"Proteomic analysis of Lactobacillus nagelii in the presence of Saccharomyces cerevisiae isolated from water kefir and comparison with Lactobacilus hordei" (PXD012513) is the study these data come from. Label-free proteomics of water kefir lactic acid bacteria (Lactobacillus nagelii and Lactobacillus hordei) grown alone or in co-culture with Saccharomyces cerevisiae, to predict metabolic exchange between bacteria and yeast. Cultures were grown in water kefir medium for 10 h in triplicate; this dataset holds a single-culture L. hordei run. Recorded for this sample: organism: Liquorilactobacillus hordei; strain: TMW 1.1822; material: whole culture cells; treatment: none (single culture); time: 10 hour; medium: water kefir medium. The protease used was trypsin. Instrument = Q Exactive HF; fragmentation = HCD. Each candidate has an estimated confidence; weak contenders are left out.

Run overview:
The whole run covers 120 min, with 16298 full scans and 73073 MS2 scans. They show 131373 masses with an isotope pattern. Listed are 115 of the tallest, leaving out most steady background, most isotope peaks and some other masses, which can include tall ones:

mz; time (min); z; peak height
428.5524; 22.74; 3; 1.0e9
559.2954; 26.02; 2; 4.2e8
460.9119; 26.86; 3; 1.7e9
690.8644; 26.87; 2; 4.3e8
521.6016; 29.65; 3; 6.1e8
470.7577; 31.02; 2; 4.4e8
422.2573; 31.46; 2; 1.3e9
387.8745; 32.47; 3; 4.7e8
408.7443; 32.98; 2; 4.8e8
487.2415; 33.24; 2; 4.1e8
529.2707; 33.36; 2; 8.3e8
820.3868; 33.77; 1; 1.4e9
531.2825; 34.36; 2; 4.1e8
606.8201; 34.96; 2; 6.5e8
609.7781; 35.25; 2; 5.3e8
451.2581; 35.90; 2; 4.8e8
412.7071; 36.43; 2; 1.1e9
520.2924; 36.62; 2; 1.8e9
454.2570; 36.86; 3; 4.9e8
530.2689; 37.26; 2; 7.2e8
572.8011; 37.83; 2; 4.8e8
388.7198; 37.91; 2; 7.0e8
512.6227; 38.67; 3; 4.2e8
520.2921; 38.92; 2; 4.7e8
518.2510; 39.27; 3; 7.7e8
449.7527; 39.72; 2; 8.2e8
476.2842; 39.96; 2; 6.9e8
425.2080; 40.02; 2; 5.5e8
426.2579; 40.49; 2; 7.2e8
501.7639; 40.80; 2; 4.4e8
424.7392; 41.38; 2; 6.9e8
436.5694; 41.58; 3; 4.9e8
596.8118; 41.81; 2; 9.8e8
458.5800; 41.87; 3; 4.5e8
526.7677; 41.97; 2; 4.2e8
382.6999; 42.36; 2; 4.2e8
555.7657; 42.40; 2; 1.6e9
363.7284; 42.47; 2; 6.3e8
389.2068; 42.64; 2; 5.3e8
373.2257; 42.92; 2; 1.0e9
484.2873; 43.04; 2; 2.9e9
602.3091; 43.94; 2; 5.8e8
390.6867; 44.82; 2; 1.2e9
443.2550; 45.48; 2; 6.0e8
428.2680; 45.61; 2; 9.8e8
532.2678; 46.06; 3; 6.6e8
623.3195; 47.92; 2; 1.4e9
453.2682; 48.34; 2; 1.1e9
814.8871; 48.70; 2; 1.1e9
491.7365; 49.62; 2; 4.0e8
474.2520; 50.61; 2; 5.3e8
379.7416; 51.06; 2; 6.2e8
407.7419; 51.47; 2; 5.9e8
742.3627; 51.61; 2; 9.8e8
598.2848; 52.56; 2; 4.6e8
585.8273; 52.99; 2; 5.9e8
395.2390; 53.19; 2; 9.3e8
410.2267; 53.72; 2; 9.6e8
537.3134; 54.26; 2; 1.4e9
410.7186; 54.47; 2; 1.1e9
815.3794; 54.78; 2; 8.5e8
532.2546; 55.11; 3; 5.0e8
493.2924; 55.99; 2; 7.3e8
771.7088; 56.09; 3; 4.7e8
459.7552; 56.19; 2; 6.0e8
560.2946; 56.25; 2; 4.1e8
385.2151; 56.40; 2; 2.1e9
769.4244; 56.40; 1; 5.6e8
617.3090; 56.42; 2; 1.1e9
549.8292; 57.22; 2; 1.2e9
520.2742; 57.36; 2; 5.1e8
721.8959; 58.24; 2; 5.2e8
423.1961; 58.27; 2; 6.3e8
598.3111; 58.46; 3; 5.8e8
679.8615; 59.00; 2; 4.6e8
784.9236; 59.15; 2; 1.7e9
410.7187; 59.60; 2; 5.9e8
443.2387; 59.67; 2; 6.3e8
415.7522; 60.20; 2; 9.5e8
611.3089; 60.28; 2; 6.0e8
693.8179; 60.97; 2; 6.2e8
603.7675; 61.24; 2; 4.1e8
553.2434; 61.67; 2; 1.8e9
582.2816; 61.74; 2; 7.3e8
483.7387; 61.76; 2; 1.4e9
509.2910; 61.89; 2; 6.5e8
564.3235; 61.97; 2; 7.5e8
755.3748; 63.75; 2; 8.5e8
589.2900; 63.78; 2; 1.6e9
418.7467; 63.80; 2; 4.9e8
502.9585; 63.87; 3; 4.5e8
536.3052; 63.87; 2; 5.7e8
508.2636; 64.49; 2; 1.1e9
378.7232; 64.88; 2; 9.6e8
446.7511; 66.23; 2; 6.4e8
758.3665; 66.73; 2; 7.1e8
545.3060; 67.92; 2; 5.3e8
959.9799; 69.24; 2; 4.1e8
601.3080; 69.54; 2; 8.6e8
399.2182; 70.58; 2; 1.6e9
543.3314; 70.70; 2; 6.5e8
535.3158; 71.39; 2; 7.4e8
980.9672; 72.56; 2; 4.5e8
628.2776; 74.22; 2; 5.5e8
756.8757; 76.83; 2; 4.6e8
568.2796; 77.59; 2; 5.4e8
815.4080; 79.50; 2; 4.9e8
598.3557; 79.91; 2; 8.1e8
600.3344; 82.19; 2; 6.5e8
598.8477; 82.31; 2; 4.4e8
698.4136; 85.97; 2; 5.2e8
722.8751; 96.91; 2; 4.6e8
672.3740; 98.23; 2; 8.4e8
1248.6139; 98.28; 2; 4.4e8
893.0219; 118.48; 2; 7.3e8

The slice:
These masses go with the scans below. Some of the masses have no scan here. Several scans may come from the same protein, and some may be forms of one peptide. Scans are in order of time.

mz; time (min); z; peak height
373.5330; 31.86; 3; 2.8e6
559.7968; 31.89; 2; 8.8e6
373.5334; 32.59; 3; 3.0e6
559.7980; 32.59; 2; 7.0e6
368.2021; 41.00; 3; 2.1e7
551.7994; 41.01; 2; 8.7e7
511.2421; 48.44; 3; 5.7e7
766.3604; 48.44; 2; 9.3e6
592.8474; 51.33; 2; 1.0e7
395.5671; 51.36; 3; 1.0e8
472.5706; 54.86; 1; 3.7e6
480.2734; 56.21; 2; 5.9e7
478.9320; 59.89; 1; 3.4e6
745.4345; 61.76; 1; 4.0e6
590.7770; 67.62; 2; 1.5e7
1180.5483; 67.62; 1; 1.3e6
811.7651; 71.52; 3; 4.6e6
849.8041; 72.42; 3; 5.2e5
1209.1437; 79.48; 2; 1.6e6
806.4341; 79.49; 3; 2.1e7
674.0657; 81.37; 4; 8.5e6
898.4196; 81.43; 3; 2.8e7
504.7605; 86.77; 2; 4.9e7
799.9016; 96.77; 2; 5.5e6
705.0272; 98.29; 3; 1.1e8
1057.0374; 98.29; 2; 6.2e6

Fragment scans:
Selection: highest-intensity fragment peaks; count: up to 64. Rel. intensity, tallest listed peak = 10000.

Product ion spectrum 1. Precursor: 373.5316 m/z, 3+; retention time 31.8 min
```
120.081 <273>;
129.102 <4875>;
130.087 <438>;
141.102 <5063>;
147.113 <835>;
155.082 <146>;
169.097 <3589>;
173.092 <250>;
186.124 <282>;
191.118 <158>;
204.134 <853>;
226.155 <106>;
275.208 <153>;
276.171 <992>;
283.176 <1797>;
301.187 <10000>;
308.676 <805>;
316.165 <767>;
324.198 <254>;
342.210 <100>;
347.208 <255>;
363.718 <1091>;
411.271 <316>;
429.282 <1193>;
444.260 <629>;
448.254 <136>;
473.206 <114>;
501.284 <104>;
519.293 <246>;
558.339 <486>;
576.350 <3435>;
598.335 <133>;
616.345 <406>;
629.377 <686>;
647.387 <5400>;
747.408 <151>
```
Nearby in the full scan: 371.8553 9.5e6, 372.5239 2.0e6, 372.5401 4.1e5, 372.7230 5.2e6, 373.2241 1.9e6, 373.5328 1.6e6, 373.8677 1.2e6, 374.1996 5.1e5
Peak assignments: 147.113 is y1; 275.208 is y2; 747.408 is y6; 129.102 is y1-H2O; 130.087 is y1-NH3
Putative peptide: NTGVPM(+15.99)IDKK
Confidence in the match: 90%

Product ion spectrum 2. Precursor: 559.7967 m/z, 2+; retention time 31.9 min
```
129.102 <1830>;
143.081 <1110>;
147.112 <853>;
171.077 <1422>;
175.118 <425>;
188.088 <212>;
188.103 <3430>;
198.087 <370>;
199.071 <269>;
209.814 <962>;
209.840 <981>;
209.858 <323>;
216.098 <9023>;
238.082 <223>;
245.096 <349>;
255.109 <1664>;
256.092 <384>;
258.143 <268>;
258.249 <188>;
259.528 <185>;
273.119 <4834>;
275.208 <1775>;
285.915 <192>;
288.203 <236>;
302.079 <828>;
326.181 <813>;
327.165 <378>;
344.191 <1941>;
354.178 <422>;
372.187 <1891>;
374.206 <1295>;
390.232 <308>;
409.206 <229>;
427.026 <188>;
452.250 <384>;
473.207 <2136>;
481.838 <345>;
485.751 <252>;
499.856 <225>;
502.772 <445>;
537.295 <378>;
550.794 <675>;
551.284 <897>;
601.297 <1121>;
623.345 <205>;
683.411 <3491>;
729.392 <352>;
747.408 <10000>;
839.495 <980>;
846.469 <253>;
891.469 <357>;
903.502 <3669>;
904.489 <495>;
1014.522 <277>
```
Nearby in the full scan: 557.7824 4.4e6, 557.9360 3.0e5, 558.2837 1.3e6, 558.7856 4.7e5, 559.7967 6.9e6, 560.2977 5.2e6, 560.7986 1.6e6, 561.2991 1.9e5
Same neutral mass as scan 1, at another charge and at about the same time. Shared peaks include that scan's y1, y2 and y6.
Peak assignments: 147.112 is y1; 275.208 is y2; 390.232 is y3; 747.408 is y6; 374.206 is y6++; 846.469 is y7; 903.502 is y8; 452.250 is y8++; 502.772 is y9++; 216.098 is b2; 273.119 is b3; 372.187 is b4; 129.102 is y1-H2O; 683.411 is y6-CH4SO; 729.392 is y6-H2O; 839.495 is y8-CH4SO; 198.087 is b2-H2O; 199.071 is b2-NH3; 255.109 is b3-H2O; 256.092 is b3-NH3; 354.178 is b4-H2O; 188.103 is a2; 344.191 is a4; 550.794 is parent-H2O++; 551.284 is parent-NH3++; 245.096 is int(PM(+15.99)); 258.143 is int(TGV); 473.207 is int(PM(+15.99)ID); 601.297 is int(PM(+15.99)IDK)
Putative peptide: NTGVPM(+15.99)IDKK
Confidence in the match: 99%

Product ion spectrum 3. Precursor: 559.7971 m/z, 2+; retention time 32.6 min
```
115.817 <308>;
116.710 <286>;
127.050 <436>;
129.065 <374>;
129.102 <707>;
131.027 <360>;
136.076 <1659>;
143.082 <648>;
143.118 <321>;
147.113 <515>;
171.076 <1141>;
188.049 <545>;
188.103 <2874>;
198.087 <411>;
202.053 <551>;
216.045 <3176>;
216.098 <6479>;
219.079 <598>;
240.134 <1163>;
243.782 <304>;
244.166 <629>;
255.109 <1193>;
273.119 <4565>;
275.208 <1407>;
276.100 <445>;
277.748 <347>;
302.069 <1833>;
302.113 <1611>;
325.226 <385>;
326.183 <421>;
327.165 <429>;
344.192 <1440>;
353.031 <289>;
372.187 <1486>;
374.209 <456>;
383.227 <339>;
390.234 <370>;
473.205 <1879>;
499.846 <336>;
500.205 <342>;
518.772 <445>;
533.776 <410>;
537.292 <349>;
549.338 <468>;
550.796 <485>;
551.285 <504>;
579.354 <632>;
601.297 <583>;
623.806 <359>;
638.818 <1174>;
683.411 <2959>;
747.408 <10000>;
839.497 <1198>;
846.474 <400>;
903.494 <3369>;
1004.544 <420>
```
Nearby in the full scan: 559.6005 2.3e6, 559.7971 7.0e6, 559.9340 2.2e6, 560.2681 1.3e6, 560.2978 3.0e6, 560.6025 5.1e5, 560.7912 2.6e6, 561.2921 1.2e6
Same precursor as scan 2. Shared peaks include scan 2's b4, y1, y2, y3, y6, y6++, y7 and y8.
Peak assignments: 147.113 is y1; 275.208 is y2; 390.234 is y3; 747.408 is y6; 374.209 is y6++; 846.474 is y7; 903.494 is y8; 1004.544 is y9; 216.098 is b2; 273.119 is b3; 372.187 is b4; 129.102 is y1-H2O; 683.411 is y6-CH4SO; 839.497 is y8-CH4SO; 198.087 is b2-H2O; 255.109 is b3-H2O; 188.103 is a2; 344.192 is a4; 550.796 is parent-H2O++; 551.285 is parent-NH3++; 473.205 is int(PM(+15.99)ID); 601.297 is int(PM(+15.99)IDK)
Putative peptide: NTGVPM(+15.99)IDKK
Confidence in the match: 99%

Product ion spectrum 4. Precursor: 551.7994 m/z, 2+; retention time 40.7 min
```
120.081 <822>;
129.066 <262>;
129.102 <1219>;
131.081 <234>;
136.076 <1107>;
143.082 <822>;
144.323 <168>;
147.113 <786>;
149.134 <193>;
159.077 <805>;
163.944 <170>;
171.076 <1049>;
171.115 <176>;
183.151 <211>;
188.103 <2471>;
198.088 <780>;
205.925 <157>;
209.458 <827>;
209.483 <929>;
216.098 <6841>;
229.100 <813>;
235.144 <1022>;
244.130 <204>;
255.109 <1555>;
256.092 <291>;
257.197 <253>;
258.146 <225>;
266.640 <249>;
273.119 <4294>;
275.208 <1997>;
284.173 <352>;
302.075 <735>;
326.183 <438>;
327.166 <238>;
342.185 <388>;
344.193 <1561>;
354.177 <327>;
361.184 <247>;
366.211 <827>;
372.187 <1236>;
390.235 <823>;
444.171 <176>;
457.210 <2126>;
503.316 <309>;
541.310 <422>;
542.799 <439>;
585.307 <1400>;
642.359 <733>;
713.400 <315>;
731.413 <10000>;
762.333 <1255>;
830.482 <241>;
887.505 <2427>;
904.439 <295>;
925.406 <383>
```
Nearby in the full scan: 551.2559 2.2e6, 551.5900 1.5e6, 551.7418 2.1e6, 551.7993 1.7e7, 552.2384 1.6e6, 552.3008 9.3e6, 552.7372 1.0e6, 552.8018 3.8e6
Compared with scan 1, this peptide measures about 15.99 Da lighter. The peaks in common include that scan's y1 and y2. Shifted by that mass: that scan's y6 to 731.413.
Peak assignments: 147.113 is y1; 275.208 is y2; 390.235 is y3; 503.316 is y4; 731.413 is y6; 366.211 is y6++; 830.482 is y7; 887.505 is y8; 216.098 is b2; 273.119 is b3; 372.187 is b4; 129.102 is y1-H2O; 257.197 is y2-H2O; 713.400 is y6-H2O; 198.088 is b2-H2O; 255.109 is b3-H2O; 256.092 is b3-NH3; 354.177 is b4-H2O; 188.103 is a2; 344.193 is a4; 542.799 is parent-H2O++; 131.081 is int(TG-CO); 159.077 is int(TG); 229.100 is int(PM); 244.130 is int(DK); 258.146 is int(TGV); 342.185 is int(PMI); 457.210 is int(PMID); 585.307 is int(PMIDK)
Putative peptide: NTGVPMIDKK
Confidence in the match: 99%

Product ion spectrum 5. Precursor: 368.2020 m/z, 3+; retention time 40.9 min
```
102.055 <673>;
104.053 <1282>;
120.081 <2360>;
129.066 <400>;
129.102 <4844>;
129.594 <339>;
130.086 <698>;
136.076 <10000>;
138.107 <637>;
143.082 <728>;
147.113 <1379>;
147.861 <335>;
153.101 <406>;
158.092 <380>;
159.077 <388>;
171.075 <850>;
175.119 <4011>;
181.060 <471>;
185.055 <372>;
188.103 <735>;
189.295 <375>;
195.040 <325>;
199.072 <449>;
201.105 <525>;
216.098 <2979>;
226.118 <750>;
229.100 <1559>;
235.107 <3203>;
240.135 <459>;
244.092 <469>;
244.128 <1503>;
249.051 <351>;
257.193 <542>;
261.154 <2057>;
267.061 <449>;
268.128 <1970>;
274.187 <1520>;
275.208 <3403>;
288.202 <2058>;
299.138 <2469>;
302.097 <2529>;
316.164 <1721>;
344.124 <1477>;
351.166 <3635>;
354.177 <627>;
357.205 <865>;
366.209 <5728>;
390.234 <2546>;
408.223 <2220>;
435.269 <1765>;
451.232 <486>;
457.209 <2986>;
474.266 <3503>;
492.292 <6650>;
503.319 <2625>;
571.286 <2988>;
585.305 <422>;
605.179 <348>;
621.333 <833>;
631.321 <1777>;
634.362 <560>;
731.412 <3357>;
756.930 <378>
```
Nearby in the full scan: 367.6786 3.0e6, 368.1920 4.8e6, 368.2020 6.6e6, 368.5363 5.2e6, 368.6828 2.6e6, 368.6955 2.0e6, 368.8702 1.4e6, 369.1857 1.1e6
Same neutral mass as scan 4, in a different charge state and at about the same time. Shared peaks include scan 4's b2, y1, y2, y3, y4, y6 and y6++.
Peak assignments: 147.113 is y1; 275.208 is y2; 138.107 is y2++; 390.234 is y3; 503.319 is y4; 634.362 is y5; 731.412 is y6; 366.209 is y6++; 216.098 is b2; 129.102 is y1-H2O; 130.086 is y1-NH3; 129.594 is y2-NH3++; 357.205 is y6-H2O++; 199.072 is b2-NH3; 354.177 is b4-H2O; 451.232 is b5-H2O; 188.103 is a2; 457.209 is int(PMID); 585.305 is int(PMIDK); 104.053 is imm. M
Putative peptide: NTGVPMIDKK
Confidence in the match: 99%

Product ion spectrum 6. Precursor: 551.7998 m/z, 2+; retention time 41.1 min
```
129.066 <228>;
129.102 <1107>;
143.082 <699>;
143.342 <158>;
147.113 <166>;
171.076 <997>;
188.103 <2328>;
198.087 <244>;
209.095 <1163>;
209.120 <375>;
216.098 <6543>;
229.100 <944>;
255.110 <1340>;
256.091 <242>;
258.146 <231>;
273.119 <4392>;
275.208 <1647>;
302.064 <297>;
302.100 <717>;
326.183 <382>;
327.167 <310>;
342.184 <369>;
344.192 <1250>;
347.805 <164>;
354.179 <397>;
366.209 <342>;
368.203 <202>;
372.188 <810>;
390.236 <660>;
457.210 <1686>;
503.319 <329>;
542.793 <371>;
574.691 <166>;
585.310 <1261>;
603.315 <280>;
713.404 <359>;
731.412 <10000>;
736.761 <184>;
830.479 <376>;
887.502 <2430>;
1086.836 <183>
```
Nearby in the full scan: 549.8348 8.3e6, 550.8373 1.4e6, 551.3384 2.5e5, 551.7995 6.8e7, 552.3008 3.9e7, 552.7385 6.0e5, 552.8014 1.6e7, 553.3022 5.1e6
The same precursor as scan 4 and at about the same time. Recurring here: scan 4's y1, y2, y3, y4, y6, y6++, y7 and y8.
Peak assignments: 147.113 is y1; 275.208 is y2; 390.236 is y3; 503.319 is y4; 731.412 is y6; 366.209 is y6++; 830.479 is y7; 887.502 is y8; 216.098 is b2; 273.119 is b3; 372.188 is b4; 129.102 is y1-H2O; 713.404 is y6-H2O; 198.087 is b2-H2O; 255.110 is b3-H2O; 256.091 is b3-NH3; 354.179 is b4-H2O; 188.103 is a2; 344.192 is a4; 542.793 is parent-H2O++; 229.100 is int(PM); 258.146 is int(TGV); 342.184 is int(PMI); 457.210 is int(PMID); 585.310 is int(PMIDK)
Putative peptide: NTGVPMIDKK
Confidence in the match: 99%

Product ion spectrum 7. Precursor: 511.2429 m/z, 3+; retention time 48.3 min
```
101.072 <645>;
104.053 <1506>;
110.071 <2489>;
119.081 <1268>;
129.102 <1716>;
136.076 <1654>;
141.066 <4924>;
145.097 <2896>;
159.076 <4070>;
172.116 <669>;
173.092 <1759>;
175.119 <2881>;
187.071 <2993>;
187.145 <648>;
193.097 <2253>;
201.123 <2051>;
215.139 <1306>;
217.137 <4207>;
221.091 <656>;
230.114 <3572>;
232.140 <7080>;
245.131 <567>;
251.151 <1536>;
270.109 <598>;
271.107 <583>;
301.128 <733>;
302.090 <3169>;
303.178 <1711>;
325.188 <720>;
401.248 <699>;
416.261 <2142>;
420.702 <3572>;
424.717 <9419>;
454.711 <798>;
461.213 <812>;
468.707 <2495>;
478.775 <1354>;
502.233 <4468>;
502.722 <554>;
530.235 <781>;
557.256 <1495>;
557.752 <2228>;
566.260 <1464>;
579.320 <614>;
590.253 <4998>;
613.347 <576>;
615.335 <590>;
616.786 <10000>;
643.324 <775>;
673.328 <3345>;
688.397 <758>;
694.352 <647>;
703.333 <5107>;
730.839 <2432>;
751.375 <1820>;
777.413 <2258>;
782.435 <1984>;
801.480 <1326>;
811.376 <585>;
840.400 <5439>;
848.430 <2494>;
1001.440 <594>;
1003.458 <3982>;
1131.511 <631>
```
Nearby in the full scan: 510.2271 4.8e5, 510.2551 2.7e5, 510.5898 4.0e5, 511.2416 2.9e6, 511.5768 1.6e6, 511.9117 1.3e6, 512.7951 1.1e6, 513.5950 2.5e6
Peak assignments: 175.119 is y1; 232.140 is y2; 461.213 is y4; 590.253 is y5; 703.333 is y6; 840.400 is y7; 420.702 is y7++; 1003.458 is y8; 502.233 is y8++; 1131.511 is y9; 566.260 is y9++; 616.786 is y10++; 673.328 is y11++; 730.839 is y12++; 187.071 is b2; 557.256 is y9-H2O++; 557.752 is y9-NH3++; 811.376 is b7-H2O; 159.076 is a2; 187.145 is int(IT-CO); 215.139 is int(IT); 230.114 is int(TQ); 251.151 is int(HI); 301.128 is int(YH); 530.235 is int(TQYH); 101.072 is imm. Q; 110.071 is imm. H; 136.076 is imm. Y
Putative peptide: ADITQYHIENDGR
Confidence in the match: 99%

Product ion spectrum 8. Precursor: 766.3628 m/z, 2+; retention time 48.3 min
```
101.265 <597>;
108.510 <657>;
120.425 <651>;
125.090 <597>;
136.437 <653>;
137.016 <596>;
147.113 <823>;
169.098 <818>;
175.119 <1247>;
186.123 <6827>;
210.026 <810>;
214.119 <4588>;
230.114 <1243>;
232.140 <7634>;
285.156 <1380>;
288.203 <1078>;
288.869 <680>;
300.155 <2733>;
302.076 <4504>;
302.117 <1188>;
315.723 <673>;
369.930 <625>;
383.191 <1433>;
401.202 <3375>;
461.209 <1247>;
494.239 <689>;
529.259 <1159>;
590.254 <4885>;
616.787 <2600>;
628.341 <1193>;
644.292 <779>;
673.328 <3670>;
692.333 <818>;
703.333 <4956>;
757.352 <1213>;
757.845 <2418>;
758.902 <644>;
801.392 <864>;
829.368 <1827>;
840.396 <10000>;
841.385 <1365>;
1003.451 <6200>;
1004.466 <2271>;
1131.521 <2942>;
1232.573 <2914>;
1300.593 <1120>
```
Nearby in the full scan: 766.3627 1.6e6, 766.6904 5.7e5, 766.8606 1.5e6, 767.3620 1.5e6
Same neutral mass as scan 7, in a different charge state and at about the same time. Shared peaks include scan 7's y4, y5, y6, y7, y8, y9, y10++ and y11++.
Peak assignments: 175.119 is y1; 232.140 is y2; 461.209 is y4; 590.254 is y5; 703.333 is y6; 840.396 is y7; 1003.451 is y8; 1131.521 is y9; 1232.573 is y10; 616.787 is y10++; 673.328 is y11++; 300.155 is b3; 401.202 is b4; 529.259 is b5; 692.333 is b6; 1300.593 is b11; 383.191 is b4-H2O; 757.352 is parent-H2O++; 757.845 is parent-NH3++; 230.114 is int(TQ); 494.239 is int(HIEN)
Putative peptide: ADITQYHIENDGR
Confidence in the match: 99%

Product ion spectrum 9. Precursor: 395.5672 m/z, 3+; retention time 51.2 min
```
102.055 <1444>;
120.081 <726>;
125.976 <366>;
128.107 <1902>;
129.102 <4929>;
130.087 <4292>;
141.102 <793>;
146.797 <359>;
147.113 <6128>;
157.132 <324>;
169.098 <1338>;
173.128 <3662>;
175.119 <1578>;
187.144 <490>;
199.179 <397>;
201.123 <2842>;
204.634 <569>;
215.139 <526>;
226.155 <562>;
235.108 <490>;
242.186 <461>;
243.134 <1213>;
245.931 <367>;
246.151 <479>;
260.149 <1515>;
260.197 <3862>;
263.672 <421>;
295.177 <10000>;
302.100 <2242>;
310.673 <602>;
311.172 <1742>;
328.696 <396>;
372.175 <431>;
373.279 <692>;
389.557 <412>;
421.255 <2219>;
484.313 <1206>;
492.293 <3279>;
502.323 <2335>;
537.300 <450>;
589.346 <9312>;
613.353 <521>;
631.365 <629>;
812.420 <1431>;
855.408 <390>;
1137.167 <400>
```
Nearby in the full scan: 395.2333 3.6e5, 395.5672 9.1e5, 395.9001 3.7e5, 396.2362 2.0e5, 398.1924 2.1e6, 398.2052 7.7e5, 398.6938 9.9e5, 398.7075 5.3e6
Peak assignments: 147.113 is y1; 260.197 is y2; 373.279 is y3; 187.144 is y3++; 502.323 is y4; 631.365 is y5; 226.155 is b2; 812.420 is b7; 129.102 is y1-H2O; 130.087 is y1-NH3; 242.186 is y2-H2O; 484.313 is y4-H2O; 613.353 is y5-H2O; 537.300 is b5-NH3; 372.175 is int(EEI); 102.055 is imm. E
Putative peptide: PKLNTEEIIK
Confidence in the match: 99%

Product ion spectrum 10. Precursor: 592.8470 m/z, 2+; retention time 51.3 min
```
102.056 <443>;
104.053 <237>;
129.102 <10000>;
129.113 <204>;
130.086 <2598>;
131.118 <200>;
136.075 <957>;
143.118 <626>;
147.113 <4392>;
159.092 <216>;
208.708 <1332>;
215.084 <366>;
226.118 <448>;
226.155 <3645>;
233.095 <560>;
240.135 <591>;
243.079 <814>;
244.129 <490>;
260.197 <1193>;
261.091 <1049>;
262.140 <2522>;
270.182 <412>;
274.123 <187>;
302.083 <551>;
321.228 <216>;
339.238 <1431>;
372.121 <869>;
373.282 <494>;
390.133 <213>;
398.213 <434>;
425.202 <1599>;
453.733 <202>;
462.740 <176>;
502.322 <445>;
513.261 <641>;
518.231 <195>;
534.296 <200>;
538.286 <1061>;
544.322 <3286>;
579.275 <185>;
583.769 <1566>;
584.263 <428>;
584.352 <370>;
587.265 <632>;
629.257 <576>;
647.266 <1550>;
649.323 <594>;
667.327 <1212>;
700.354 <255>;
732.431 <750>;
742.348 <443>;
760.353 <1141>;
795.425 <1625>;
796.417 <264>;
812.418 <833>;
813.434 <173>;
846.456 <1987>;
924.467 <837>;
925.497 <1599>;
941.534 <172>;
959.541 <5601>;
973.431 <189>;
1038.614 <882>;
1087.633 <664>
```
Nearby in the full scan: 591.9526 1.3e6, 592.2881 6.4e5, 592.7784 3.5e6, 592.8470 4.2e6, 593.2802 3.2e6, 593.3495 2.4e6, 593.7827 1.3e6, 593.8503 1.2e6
Same neutral mass as scan 9, in a different charge state and at about the same time. Shared peaks include scan 9's b2, b7, y1, y2, y3 and y4.
Peak assignments: 147.113 is y1; 260.197 is y2; 373.282 is y3; 502.322 is y4; 846.456 is y7; 959.541 is y8; 1087.633 is y9; 544.322 is y9++; 226.155 is b2; 339.238 is b3; 812.418 is b7; 925.497 is b8; 129.102 is y1-H2O; 130.086 is y1-NH3; 941.534 is y8-H2O; 321.228 is b3-H2O; 102.056 is imm. E
Putative peptide: PKLNTEEIIK
Confidence in the match: 99%

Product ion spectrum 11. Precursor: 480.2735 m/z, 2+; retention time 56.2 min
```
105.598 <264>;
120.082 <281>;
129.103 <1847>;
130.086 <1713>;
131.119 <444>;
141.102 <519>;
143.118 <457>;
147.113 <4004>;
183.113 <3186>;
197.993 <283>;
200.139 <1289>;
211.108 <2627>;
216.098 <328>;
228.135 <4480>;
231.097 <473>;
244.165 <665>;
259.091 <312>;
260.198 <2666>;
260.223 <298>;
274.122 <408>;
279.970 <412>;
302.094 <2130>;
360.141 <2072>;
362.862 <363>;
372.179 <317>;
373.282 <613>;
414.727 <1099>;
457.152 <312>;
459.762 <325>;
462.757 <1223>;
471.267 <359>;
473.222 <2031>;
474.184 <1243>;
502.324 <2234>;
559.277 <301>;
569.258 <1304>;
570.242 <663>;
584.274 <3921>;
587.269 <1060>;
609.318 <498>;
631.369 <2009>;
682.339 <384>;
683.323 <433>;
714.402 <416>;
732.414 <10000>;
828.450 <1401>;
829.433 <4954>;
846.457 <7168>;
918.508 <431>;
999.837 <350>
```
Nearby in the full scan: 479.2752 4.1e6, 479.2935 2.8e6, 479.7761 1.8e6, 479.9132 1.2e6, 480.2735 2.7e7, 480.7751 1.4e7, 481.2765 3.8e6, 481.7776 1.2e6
Against scan 10, this peptide measures about 225.15 Da lighter. The peaks in common include that scan's y1, y2, y3, y4 and y7. Shifted by that mass: scan 10's b7 to 587.269 (b5 here).
Peak assignments: 147.113 is y1; 260.198 is y2; 373.282 is y3; 502.324 is y4; 631.369 is y5; 732.414 is y6; 846.457 is y7; 228.135 is b2; 587.269 is b5; 129.103 is y1-H2O; 130.086 is y1-NH3; 714.402 is y6-H2O; 828.450 is y7-H2O; 829.433 is y7-NH3; 414.727 is y7-H2O++; 211.108 is b2-NH3; 569.258 is b5-H2O; 570.242 is b5-NH3; 682.339 is b6-H2O; 683.323 is b6-NH3; 200.139 is a2; 559.277 is a5; 471.267 is parent-H2O++; 216.098 is int(NT); 231.097 is int(TE); 259.091 is int(EE); 360.141 is int(TEE); 372.179 is int(EEI); 473.222 is int(TEEI); 474.184 is int(NTEE)
Putative peptide: LNTEEIIK
Confidence in the match: 99%

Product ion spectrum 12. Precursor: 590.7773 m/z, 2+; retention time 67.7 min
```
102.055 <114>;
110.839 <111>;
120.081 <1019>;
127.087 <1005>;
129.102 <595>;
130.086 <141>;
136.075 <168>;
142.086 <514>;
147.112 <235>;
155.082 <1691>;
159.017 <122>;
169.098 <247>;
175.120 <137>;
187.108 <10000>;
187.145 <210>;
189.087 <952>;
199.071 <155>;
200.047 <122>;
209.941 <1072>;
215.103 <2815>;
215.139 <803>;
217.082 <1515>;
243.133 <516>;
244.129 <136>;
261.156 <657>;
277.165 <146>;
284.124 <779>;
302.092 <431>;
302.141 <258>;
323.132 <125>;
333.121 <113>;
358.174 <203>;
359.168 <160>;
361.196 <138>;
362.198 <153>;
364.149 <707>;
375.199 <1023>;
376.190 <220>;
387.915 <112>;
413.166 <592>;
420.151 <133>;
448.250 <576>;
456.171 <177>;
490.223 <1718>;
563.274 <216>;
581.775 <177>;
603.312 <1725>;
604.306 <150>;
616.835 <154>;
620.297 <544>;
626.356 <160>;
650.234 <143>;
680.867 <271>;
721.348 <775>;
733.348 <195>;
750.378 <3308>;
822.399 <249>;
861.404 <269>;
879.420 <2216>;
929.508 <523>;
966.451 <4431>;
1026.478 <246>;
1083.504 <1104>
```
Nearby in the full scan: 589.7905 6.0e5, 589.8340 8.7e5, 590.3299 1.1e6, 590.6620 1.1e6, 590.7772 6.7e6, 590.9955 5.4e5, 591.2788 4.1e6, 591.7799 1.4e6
Peak assignments: 147.112 is y1; 261.156 is y2; 375.199 is y3; 490.223 is y4; 603.312 is y5; 750.378 is y6; 879.420 is y7; 966.451 is y8; 215.103 is b2; 129.102 is y1-H2O; 130.086 is y1-NH3; 244.129 is y2-NH3; 358.174 is y3-NH3; 733.348 is y6-NH3; 861.404 is y7-H2O; 284.124 is b3-H2O; 413.166 is b4-H2O; 187.108 is a2; 581.775 is parent-H2O++; 189.087 is int(SE-CO); 199.071 is int(SE-H2O); 217.082 is int(SE); 364.149 is int(SEF); 102.055 is imm. E; 120.081 is imm. F
Putative peptide: DVSEFLDNNK
Confidence in the match: 99%

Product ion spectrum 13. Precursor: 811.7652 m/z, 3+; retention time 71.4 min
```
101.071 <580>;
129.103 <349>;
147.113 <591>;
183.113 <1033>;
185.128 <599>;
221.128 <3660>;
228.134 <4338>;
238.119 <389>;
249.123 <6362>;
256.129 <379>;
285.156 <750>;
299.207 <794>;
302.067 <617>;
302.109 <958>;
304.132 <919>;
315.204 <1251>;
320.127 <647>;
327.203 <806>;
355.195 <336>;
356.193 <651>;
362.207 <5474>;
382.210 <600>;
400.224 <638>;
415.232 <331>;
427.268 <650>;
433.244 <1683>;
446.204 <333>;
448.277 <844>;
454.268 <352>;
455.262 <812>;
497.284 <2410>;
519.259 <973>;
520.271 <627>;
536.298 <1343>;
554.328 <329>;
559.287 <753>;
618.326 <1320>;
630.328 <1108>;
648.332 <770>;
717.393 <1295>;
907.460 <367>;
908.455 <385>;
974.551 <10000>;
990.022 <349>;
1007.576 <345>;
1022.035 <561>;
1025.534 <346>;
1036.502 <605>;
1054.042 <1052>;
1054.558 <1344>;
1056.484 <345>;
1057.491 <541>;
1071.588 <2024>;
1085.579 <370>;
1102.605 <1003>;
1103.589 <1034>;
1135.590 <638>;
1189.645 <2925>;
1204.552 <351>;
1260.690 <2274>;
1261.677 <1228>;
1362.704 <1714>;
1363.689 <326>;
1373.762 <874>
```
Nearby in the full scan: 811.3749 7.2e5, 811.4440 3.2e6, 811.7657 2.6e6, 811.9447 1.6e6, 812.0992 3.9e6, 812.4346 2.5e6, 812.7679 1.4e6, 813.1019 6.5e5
Peak assignments: 147.113 is y1; 315.204 is y3; 519.259 is y5; 618.326 is y6; 717.393 is y7; 1071.588 is y11; 536.298 is y11++; 990.022 is y20++; 1025.534 is y21++; 1054.042 is y22++; 1103.589 is y23++; 228.134 is b3; 327.203 is b4; 455.262 is b6; 1362.704 is b15; 129.103 is y1-H2O; 554.328 is y6-CH4SO; 400.224 is y8-NH3++; 1054.558 is y11-NH3; 101.071 is a2; 299.207 is a4; 427.268 is a6; 238.119 is int(PGT-H2O); 256.129 is int(PGT); 285.156 is int(VGAG); 304.132 is int(VGM(+15.99)); 355.195 is int(PGTV); 454.268 is int(PGTVV)
Putative peptide: GAVVGAGAVVTHDVEPGTVVVGM(+15.99)PAK
Confidence in the match: 90%
Apparently also in the isolation window: TFLASQPNTTLTTVK, 2+, precursor 811.44. Ions: 249.123 is b2; 362.207 is b3; 433.244 is b4; 448.277 is y4; 648.332 is b6; 974.551 is y9; 1102.605 is y10; 1189.645 is y11; 1373.762 is y13

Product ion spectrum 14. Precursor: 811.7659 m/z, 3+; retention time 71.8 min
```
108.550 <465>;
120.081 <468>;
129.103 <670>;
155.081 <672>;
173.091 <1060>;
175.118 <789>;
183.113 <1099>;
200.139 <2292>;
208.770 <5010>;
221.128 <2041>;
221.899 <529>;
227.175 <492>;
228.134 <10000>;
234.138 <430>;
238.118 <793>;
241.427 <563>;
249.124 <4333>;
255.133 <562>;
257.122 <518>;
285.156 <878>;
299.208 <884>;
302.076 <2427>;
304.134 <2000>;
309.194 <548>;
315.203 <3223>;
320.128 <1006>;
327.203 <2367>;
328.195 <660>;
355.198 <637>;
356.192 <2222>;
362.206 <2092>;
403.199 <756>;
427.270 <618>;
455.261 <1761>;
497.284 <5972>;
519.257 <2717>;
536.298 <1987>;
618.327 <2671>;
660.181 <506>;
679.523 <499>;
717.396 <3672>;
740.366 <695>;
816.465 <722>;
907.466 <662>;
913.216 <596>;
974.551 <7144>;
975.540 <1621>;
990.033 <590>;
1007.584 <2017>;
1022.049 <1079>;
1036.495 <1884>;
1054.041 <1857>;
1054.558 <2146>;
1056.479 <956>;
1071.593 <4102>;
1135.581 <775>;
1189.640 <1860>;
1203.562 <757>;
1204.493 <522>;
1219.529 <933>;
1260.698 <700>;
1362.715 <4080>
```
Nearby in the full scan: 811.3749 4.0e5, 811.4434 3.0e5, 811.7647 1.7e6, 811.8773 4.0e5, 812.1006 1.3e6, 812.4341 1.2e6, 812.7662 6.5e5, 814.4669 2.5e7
The same precursor as scan 13 and at about the same time. Shared peaks include that scan's b15, y3, y5, y6, y7, y11, y11++ and y22++.
Peak assignments: 315.203 is y3; 519.257 is y5; 618.327 is y6; 717.396 is y7; 816.465 is y8; 1071.593 is y11; 536.298 is y11++; 1054.041 is y22++; 228.134 is b3; 327.203 is b4; 455.261 is b6; 1362.715 is b15; 129.103 is y1-H2O; 1007.584 is y11-CH4SO; 1054.558 is y11-NH3; 1022.049 is y22-CH4SO++; 309.194 is b4-H2O; 200.139 is a3; 299.208 is a4; 427.270 is a6; 155.081 is int(PG); 257.122 is int(GAGA); 285.156 is int(VGAG); 304.134 is int(VGM(+15.99)); 355.198 is int(PGTV); 403.199 is int(VVGM(+15.99))
Putative peptide: GAVVGAGAVVTHDVEPGTVVVGM(+15.99)PAK
Confidence in the match: 90%

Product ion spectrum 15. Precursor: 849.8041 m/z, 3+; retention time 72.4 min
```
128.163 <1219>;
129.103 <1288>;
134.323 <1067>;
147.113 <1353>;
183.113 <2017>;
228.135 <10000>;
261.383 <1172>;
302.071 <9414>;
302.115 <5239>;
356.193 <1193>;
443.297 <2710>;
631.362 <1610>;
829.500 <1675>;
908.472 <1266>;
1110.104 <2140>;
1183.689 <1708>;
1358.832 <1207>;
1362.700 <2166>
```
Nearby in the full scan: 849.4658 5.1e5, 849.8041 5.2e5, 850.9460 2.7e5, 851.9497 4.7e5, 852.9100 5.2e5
Peak assignments: 147.113 is y1; 443.297 is y4; 631.362 is y6; 829.500 is y8; 1183.689 is y12; 1110.104 is y23++; 228.135 is b3; 1362.700 is b15; 908.472 is b20++; 129.103 is y1-H2O
Putative peptide: GAVVGAGAVVTHDVEPGTVVVGMPAKK via the M+2 peak
Confidence in the match: 90%

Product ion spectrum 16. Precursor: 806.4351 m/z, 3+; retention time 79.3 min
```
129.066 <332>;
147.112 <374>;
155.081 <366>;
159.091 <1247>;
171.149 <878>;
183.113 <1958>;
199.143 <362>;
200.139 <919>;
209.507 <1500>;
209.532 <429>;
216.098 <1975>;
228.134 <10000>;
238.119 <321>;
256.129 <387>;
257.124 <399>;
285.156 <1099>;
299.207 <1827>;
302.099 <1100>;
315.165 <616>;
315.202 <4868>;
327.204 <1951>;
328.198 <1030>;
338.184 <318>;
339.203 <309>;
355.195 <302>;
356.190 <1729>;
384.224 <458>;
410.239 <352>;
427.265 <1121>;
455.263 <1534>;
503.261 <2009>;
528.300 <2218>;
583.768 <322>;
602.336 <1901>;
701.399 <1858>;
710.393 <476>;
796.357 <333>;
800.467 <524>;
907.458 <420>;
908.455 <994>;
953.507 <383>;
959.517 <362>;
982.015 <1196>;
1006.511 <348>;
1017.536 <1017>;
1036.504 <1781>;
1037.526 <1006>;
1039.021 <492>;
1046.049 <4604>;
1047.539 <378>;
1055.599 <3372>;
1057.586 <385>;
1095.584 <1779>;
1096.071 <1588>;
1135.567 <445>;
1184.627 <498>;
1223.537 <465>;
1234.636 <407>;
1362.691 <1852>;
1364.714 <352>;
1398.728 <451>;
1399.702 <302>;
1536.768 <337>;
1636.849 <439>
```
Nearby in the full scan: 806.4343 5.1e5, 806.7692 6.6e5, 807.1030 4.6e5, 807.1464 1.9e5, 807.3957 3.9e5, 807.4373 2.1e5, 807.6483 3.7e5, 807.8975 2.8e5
Against scan 13, the neutral mass is about 15.99 Da lighter. Shared peaks include that scan's b3, b4, b6, b15, y1 and y3. Shifted by that mass, divided by the ion's charge: scan 13's y5 to 503.261, y6 to 602.336, y7 to 701.399, y11 to 1055.599, y11++ to 528.300.
Peak assignments: 147.112 is y1; 315.202 is y3; 503.261 is y5; 602.336 is y6; 701.399 is y7; 800.467 is y8; 1055.599 is y11; 528.300 is y11++; 1184.627 is y12; 1398.728 is y14; 1636.849 is y16; 953.507 is y19++; 982.015 is y20++; 1017.536 is y21++; 1046.049 is y22++; 1095.584 is y23++; 129.066 is b2; 228.134 is b3; 327.204 is b4; 384.224 is b5; 455.263 is b6; 1362.691 is b15; 1037.526 is y22-NH3++; 200.139 is a3; 299.207 is a4; 427.265 is a6; 155.081 is int(PG); 171.149 is int(VV-CO); 199.143 is int(VV); 238.119 is int(PGT-H2O); 256.129 is int(PGT); 257.124 is int(GAGA); 285.156 is int(VGAG); 338.184 is int(VTH); 355.195 is int(PGTV)
Putative peptide: GAVVGAGAVVTHDVEPGTVVVGMPAK
Confidence in the match: 99%

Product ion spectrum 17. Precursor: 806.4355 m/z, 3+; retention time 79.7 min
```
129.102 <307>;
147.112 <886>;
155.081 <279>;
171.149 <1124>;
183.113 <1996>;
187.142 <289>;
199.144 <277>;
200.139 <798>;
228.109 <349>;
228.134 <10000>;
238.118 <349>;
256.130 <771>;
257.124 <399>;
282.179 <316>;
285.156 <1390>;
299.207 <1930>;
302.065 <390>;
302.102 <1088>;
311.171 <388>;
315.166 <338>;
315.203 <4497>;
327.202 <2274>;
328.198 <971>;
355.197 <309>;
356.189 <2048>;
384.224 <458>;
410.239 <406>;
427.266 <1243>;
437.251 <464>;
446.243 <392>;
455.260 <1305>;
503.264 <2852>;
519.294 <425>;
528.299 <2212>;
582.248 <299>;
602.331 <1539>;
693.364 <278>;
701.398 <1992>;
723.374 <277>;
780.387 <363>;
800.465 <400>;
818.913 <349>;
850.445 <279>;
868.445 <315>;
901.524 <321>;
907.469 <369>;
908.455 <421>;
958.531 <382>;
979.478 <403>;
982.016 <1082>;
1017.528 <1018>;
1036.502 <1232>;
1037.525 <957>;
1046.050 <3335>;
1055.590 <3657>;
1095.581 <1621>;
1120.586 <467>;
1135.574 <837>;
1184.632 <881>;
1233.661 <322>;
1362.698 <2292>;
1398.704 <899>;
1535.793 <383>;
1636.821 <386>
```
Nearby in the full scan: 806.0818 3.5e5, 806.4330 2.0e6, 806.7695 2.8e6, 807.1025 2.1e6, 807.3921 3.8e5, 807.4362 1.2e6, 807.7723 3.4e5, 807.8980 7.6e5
Same precursor as scan 16 and at about the same time. Shared peaks include that scan's y11, y11++, y12, y16, y20++, y21++, y22++ and y23++.
Peak assignments: 147.112 is y1; 315.203 is y3; 446.243 is y4; 503.264 is y5; 602.331 is y6; 701.398 is y7; 800.465 is y8; 901.524 is y9; 958.531 is y10; 1055.590 is y11; 528.299 is y11++; 1184.632 is y12; 1535.793 is y15; 1636.821 is y16; 818.913 is y16++; 868.445 is y17++; 982.016 is y20++; 1017.528 is y21++; 1046.050 is y22++; 1095.581 is y23++; 228.134 is b3; 327.202 is b4; 384.224 is b5; 455.260 is b6; 1233.661 is b14; 1362.698 is b15; 129.102 is y1-H2O; 519.294 is y11-H2O++; 1037.525 is y22-NH3++; 437.251 is b6-H2O; 200.139 is a3; 299.207 is a4; 427.266 is a6; 155.081 is int(PG); 171.149 is int(VV-CO); 199.144 is int(VV); 238.118 is int(PGT-H2O); 256.130 is int(PGT); 257.124 is int(GAGA); 285.156 is int(VGAG); 355.197 is int(PGTV)
Putative peptide: GAVVGAGAVVTHDVEPGTVVVGMPAK
Confidence in the match: 99%

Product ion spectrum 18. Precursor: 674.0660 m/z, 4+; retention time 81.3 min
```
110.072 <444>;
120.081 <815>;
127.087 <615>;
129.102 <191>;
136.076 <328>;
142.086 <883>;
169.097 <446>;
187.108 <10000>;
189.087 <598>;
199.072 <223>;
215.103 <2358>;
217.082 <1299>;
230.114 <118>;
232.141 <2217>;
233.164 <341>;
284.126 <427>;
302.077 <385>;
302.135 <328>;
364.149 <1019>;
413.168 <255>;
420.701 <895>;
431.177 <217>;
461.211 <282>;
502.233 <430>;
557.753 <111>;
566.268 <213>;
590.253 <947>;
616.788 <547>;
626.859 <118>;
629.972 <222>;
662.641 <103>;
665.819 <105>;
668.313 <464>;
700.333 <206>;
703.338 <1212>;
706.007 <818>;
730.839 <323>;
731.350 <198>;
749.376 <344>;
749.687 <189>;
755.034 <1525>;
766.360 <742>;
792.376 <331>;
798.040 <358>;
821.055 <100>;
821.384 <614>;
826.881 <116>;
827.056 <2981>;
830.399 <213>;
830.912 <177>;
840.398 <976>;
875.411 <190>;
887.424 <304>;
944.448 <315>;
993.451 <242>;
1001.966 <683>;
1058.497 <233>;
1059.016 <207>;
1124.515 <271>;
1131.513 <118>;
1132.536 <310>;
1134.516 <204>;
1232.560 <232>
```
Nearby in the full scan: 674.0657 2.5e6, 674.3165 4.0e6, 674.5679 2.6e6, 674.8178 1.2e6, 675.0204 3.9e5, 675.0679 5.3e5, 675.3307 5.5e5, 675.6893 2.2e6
Against scan 8, this peptide measures about 1161.52 Da heavier. Shared peaks include that scan's y2, y4, y5, y6, y7, y9, y10 and y10++.
Peak assignments: 232.141 is y2; 461.211 is y4; 590.253 is y5; 703.338 is y6; 840.398 is y7; 420.701 is y7++; 502.233 is y8++; 1131.513 is y9; 566.268 is y9++; 1232.560 is y10; 616.788 is y10++; 730.839 is y12++; 766.360 is y13++; 830.399 is y14++; 887.424 is y15++; 944.448 is y16++; 629.972 is y16+++; 1001.966 is y17++; 668.313 is y17+++; 1058.497 is y18++; 706.007 is y18+++; 755.034 is y19+++; 798.040 is y20+++; 827.056 is y21+++; 215.103 is b2; 302.135 is b3; 431.177 is b4; 731.350 is b13++; 821.384 is b21+++; 557.753 is y9-NH3++; 993.451 is y17-NH3++; 284.126 is b3-H2O; 413.168 is b4-H2O; 187.108 is a2; 189.087 is int(SE-CO); 199.072 is int(SE-H2O); 217.082 is int(SE); 230.114 is int(TQ); 364.149 is int(SEF); 110.072 is imm. H; 120.081 is imm. F; 136.076 is imm. Y
Putative peptide: DVSEFLDNNKADITQYHIENDGR
Confidence in the match: 99%

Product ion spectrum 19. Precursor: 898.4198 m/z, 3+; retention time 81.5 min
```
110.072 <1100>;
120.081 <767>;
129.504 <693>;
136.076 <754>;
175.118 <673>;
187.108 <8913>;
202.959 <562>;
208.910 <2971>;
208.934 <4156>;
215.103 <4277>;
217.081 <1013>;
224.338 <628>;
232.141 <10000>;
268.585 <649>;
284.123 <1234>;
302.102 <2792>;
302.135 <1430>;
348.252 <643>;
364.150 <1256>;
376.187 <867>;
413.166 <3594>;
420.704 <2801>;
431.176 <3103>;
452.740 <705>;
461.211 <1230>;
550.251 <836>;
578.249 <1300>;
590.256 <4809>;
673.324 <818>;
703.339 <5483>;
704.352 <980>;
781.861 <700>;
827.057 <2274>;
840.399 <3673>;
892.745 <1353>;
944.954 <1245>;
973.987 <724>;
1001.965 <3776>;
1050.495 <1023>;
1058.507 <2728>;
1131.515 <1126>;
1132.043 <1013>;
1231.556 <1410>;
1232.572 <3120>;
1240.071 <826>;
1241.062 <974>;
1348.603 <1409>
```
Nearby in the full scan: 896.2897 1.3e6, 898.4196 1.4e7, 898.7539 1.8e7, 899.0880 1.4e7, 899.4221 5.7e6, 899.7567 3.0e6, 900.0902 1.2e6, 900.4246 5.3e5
The same neutral mass as scan 18, at another charge and at about the same time. The peaks in common include that scan's y6, y7, y7++, y9, y10, y17++, y18++ and y21+++.
Peak assignments: 175.118 is y1; 232.141 is y2; 461.211 is y4; 590.256 is y5; 703.339 is y6; 840.399 is y7; 420.704 is y7++; 1131.515 is y9; 1232.572 is y10; 673.324 is y11++; 1001.965 is y17++; 1058.507 is y18++; 1132.043 is y19++; 1240.071 is y21++; 827.057 is y21+++; 215.103 is b2; 302.135 is b3; 431.176 is b4; 578.249 is b5; 1348.603 is b12; 781.861 is b14++; 1231.556 is b21++; 284.123 is b3-H2O; 413.166 is b4-H2O; 187.108 is a2; 550.251 is a5; 892.745 is parent-NH3+++; 217.081 is int(SE); 364.150 is int(SEF); 376.187 is int(FLD); 110.072 is imm. H; 120.081 is imm. F; 136.076 is imm. Y
Putative peptide: DVSEFLDNNKADITQYHIENDGR
Confidence in the match: 99%

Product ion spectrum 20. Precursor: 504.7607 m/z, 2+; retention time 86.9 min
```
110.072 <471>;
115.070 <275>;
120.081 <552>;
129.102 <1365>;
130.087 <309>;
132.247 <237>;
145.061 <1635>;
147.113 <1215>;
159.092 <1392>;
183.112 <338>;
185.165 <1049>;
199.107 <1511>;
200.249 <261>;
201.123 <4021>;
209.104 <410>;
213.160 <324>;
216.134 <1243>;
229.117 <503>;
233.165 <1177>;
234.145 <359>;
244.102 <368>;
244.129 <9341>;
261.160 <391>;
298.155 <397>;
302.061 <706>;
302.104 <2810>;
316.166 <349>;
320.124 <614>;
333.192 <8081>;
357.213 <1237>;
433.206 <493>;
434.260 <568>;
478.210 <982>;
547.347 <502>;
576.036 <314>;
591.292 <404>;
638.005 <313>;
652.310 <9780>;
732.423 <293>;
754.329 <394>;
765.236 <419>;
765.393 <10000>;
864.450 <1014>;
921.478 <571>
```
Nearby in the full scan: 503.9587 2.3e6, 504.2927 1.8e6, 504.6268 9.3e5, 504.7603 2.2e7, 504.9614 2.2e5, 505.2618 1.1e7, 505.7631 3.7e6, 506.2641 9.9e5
Peak assignments: 147.113 is y1; 333.192 is y2; 652.310 is y5; 765.393 is y6; 921.478 is y8; 145.061 is b2; 244.129 is b3; 357.213 is b4; 129.102 is y1-H2O; 130.087 is y1-NH3; 316.166 is y2-NH3; 216.134 is a3; 185.165 is int(VL-CO); 213.160 is int(VL); 233.165 is int(LF-CO); 261.160 is int(LF); 320.124 is int(FGD); 433.206 is int(LFGD); 120.081 is imm. F; 159.092 is imm. W
Putative peptide: SGVLFGDWK
Confidence in the match: 99%

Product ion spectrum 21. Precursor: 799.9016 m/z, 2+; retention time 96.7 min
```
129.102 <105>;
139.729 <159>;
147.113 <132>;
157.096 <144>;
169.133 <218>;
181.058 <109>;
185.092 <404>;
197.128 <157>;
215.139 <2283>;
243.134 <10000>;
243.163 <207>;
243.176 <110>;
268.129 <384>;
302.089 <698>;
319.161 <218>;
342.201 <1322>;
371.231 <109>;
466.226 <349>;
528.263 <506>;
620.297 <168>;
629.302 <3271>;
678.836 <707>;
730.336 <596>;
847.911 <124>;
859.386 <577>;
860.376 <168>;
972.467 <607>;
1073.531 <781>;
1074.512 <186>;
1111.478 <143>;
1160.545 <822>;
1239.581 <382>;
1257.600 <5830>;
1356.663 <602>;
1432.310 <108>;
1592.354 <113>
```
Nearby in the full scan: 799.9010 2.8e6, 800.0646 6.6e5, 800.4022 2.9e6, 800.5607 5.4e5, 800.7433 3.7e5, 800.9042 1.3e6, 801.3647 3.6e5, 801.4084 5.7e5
Peak assignments: 147.113 is y1; 319.161 is y3; 466.226 is y4; 629.302 is y5; 730.336 is y6; 859.386 is y7; 972.467 is y8; 1160.545 is y10; 1257.600 is y11; 1356.663 is y12; 678.836 is y12++; 243.134 is b2; 342.201 is b3; 129.102 is y1-H2O; 528.263 is y9-H2O++; 1239.581 is y11-H2O; 620.297 is y11-H2O++; 215.139 is a2; 157.096 is int(PS-CO); 169.133 is int(VP-CO); 185.092 is int(PS); 197.128 is int(VP)
Putative peptide: IEVPSTLETYFGDK
Confidence in the match: 99%

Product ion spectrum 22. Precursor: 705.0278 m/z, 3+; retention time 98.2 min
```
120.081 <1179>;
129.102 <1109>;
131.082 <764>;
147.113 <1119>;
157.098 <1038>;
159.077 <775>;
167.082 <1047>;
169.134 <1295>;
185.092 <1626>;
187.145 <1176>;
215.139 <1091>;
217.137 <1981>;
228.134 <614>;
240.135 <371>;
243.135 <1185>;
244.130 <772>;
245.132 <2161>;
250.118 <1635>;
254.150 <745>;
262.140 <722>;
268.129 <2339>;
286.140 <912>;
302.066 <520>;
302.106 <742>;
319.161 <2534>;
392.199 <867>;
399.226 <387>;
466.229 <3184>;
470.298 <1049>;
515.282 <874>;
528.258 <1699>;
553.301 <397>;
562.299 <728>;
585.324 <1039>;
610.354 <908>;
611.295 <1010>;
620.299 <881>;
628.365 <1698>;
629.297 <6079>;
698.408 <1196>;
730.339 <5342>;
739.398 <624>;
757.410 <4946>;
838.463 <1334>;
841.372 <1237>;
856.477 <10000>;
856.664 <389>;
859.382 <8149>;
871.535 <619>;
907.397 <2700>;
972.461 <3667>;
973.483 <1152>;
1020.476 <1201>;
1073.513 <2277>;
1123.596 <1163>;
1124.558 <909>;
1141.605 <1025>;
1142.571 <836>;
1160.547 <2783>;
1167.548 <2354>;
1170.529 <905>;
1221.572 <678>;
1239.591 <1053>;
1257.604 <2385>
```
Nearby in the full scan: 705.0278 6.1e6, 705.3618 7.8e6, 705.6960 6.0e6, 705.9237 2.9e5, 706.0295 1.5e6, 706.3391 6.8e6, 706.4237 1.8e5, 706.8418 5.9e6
Compared with scan 21, this peptide measures about 514.27 Da heavier. Recurring here: that scan's y3, y4, y5, y6, y7, y8, y10 and y11. Moved by the same mass: scan 21's b2 to 757.410 (b7 here), b3 to 856.477 (b8 here).
Peak assignments: 147.113 is y1; 262.140 is y2; 319.161 is y3; 466.229 is y4; 629.297 is y5; 730.339 is y6; 859.382 is y7; 972.461 is y8; 1073.513 is y9; 1160.547 is y10; 1257.604 is y11; 159.077 is b2; 515.282 is b5; 628.365 is b6; 757.410 is b7; 856.477 is b8; 1141.605 is b11; 129.102 is y1-H2O; 244.130 is y2-H2O; 841.372 is y7-H2O; 528.258 is y9-H2O++; 1239.591 is y11-H2O; 620.299 is y11-H2O++; 254.150 is b3-H2O; 610.354 is b6-H2O; 739.398 is b7-H2O; 838.463 is b8-H2O; 1123.596 is b11-H2O; 562.299 is b11-H2O++; 131.082 is a2; 157.098 is int(PS-CO); 167.082 is int(PS-H2O); 185.092 is int(PS); 187.145 is int(TL-CO); 215.139 is int(TL); 243.135 is int(IE); 268.129 is int(PST-H2O); 286.140 is int(PST); 399.226 is int(PSTL); 470.298 is int(LDKI); 120.081 is imm. F
Putative peptide: GTLDKIEVPSTLETYFGDK
Confidence in the match: 99%

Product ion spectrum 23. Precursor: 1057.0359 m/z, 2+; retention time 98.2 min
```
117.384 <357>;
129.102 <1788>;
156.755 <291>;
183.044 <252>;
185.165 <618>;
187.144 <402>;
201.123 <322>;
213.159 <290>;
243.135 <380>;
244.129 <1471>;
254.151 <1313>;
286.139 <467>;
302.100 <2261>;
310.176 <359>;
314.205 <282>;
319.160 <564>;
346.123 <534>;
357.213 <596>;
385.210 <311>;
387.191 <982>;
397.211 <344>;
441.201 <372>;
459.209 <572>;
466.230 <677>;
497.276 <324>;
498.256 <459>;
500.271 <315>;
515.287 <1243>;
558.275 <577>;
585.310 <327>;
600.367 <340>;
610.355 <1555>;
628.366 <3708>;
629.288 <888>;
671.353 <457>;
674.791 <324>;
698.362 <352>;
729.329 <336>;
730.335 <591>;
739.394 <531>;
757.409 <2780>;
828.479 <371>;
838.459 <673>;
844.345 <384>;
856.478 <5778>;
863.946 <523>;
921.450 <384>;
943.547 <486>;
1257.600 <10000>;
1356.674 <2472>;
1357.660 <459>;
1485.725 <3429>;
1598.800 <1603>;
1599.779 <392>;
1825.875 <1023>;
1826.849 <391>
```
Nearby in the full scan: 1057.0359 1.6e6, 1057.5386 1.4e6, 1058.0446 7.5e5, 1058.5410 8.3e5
Same neutral mass as scan 22, in a different charge state and at about the same time. Shared peaks include scan 22's b6, b7, b8, y3, y4, y5, y6 and y11.
Peak assignments: 319.160 is y3; 466.230 is y4; 629.288 is y5; 730.335 is y6; 1257.600 is y11; 1356.674 is y12; 1485.725 is y13; 1598.800 is y14; 863.946 is y15++; 921.450 is y16++; 387.191 is b4; 515.287 is b5; 628.366 is b6; 757.409 is b7; 856.478 is b8; 129.102 is y1-H2O; 244.129 is y2-H2O; 254.151 is b3-H2O; 497.276 is b5-H2O; 498.256 is b5-NH3; 610.355 is b6-H2O; 739.394 is b7-H2O; 838.459 is b8-H2O; 828.479 is a8; 243.135 is int(IE); 286.139 is int(PST); 357.213 is int(LDK); 385.210 is int(VPST)
Putative peptide: GTLDKIEVPSTLETYFGDK
Confidence in the match: 99%

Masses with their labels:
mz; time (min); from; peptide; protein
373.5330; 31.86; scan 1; NTGVPM(+15.99)IDKK; dapH
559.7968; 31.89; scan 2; NTGVPM(+15.99)IDKK; dapH
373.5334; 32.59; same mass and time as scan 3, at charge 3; NTGVPM(+15.99)IDKK; dapH
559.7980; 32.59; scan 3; NTGVPM(+15.99)IDKK; dapH
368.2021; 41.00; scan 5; NTGVPMIDKK; dapH
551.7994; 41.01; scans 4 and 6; NTGVPMIDKK; dapH
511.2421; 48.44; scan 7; ADITQYHIENDGR; dapH
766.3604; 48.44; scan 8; ADITQYHIENDGR; dapH
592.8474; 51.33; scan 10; PKLNTEEIIK; dapH
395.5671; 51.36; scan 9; PKLNTEEIIK; dapH
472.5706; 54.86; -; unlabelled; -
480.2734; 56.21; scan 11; LNTEEIIK; dapH
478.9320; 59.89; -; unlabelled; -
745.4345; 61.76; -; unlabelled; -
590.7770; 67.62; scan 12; DVSEFLDNNK; dapH
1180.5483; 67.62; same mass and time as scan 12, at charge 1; DVSEFLDNNK; dapH
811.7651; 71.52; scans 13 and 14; GAVVGAGAVVTHDVEPGTVVVGM(+15.99)PAK; dapH
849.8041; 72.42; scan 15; GAVVGAGAVVTHDVEPGTVVVGMPAKK via the M+2 peak; dapH
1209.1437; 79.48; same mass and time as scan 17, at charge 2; GAVVGAGAVVTHDVEPGTVVVGMPAK; dapH
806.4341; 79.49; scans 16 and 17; GAVVGAGAVVTHDVEPGTVVVGMPAK; dapH
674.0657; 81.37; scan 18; DVSEFLDNNKADITQYHIENDGR; dapH
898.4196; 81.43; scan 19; DVSEFLDNNKADITQYHIENDGR; dapH
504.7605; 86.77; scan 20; SGVLFGDWK; dapH
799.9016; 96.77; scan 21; IEVPSTLETYFGDK; dapH
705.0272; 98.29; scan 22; GTLDKIEVPSTLETYFGDK; dapH
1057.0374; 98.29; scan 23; GTLDKIEVPSTLETYFGDK; dapH

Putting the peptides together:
- Scans 1, 2, 3, 4, 5, 6, 7, 8, 9, 10, 11, 12, 13, 14, 15, 16, 17, 18, 19, 20, 21, 22 and 23: 11 peptides of 2,3,4,5-tetrahydropyridine-2,6-dicarboxylate N-acetyltransferase (dapH, A0A3Q8CT70, Liquorilactobacillus hordei). These scans cover residues 2-11, 28-88 and 189-215 of its 236 residues.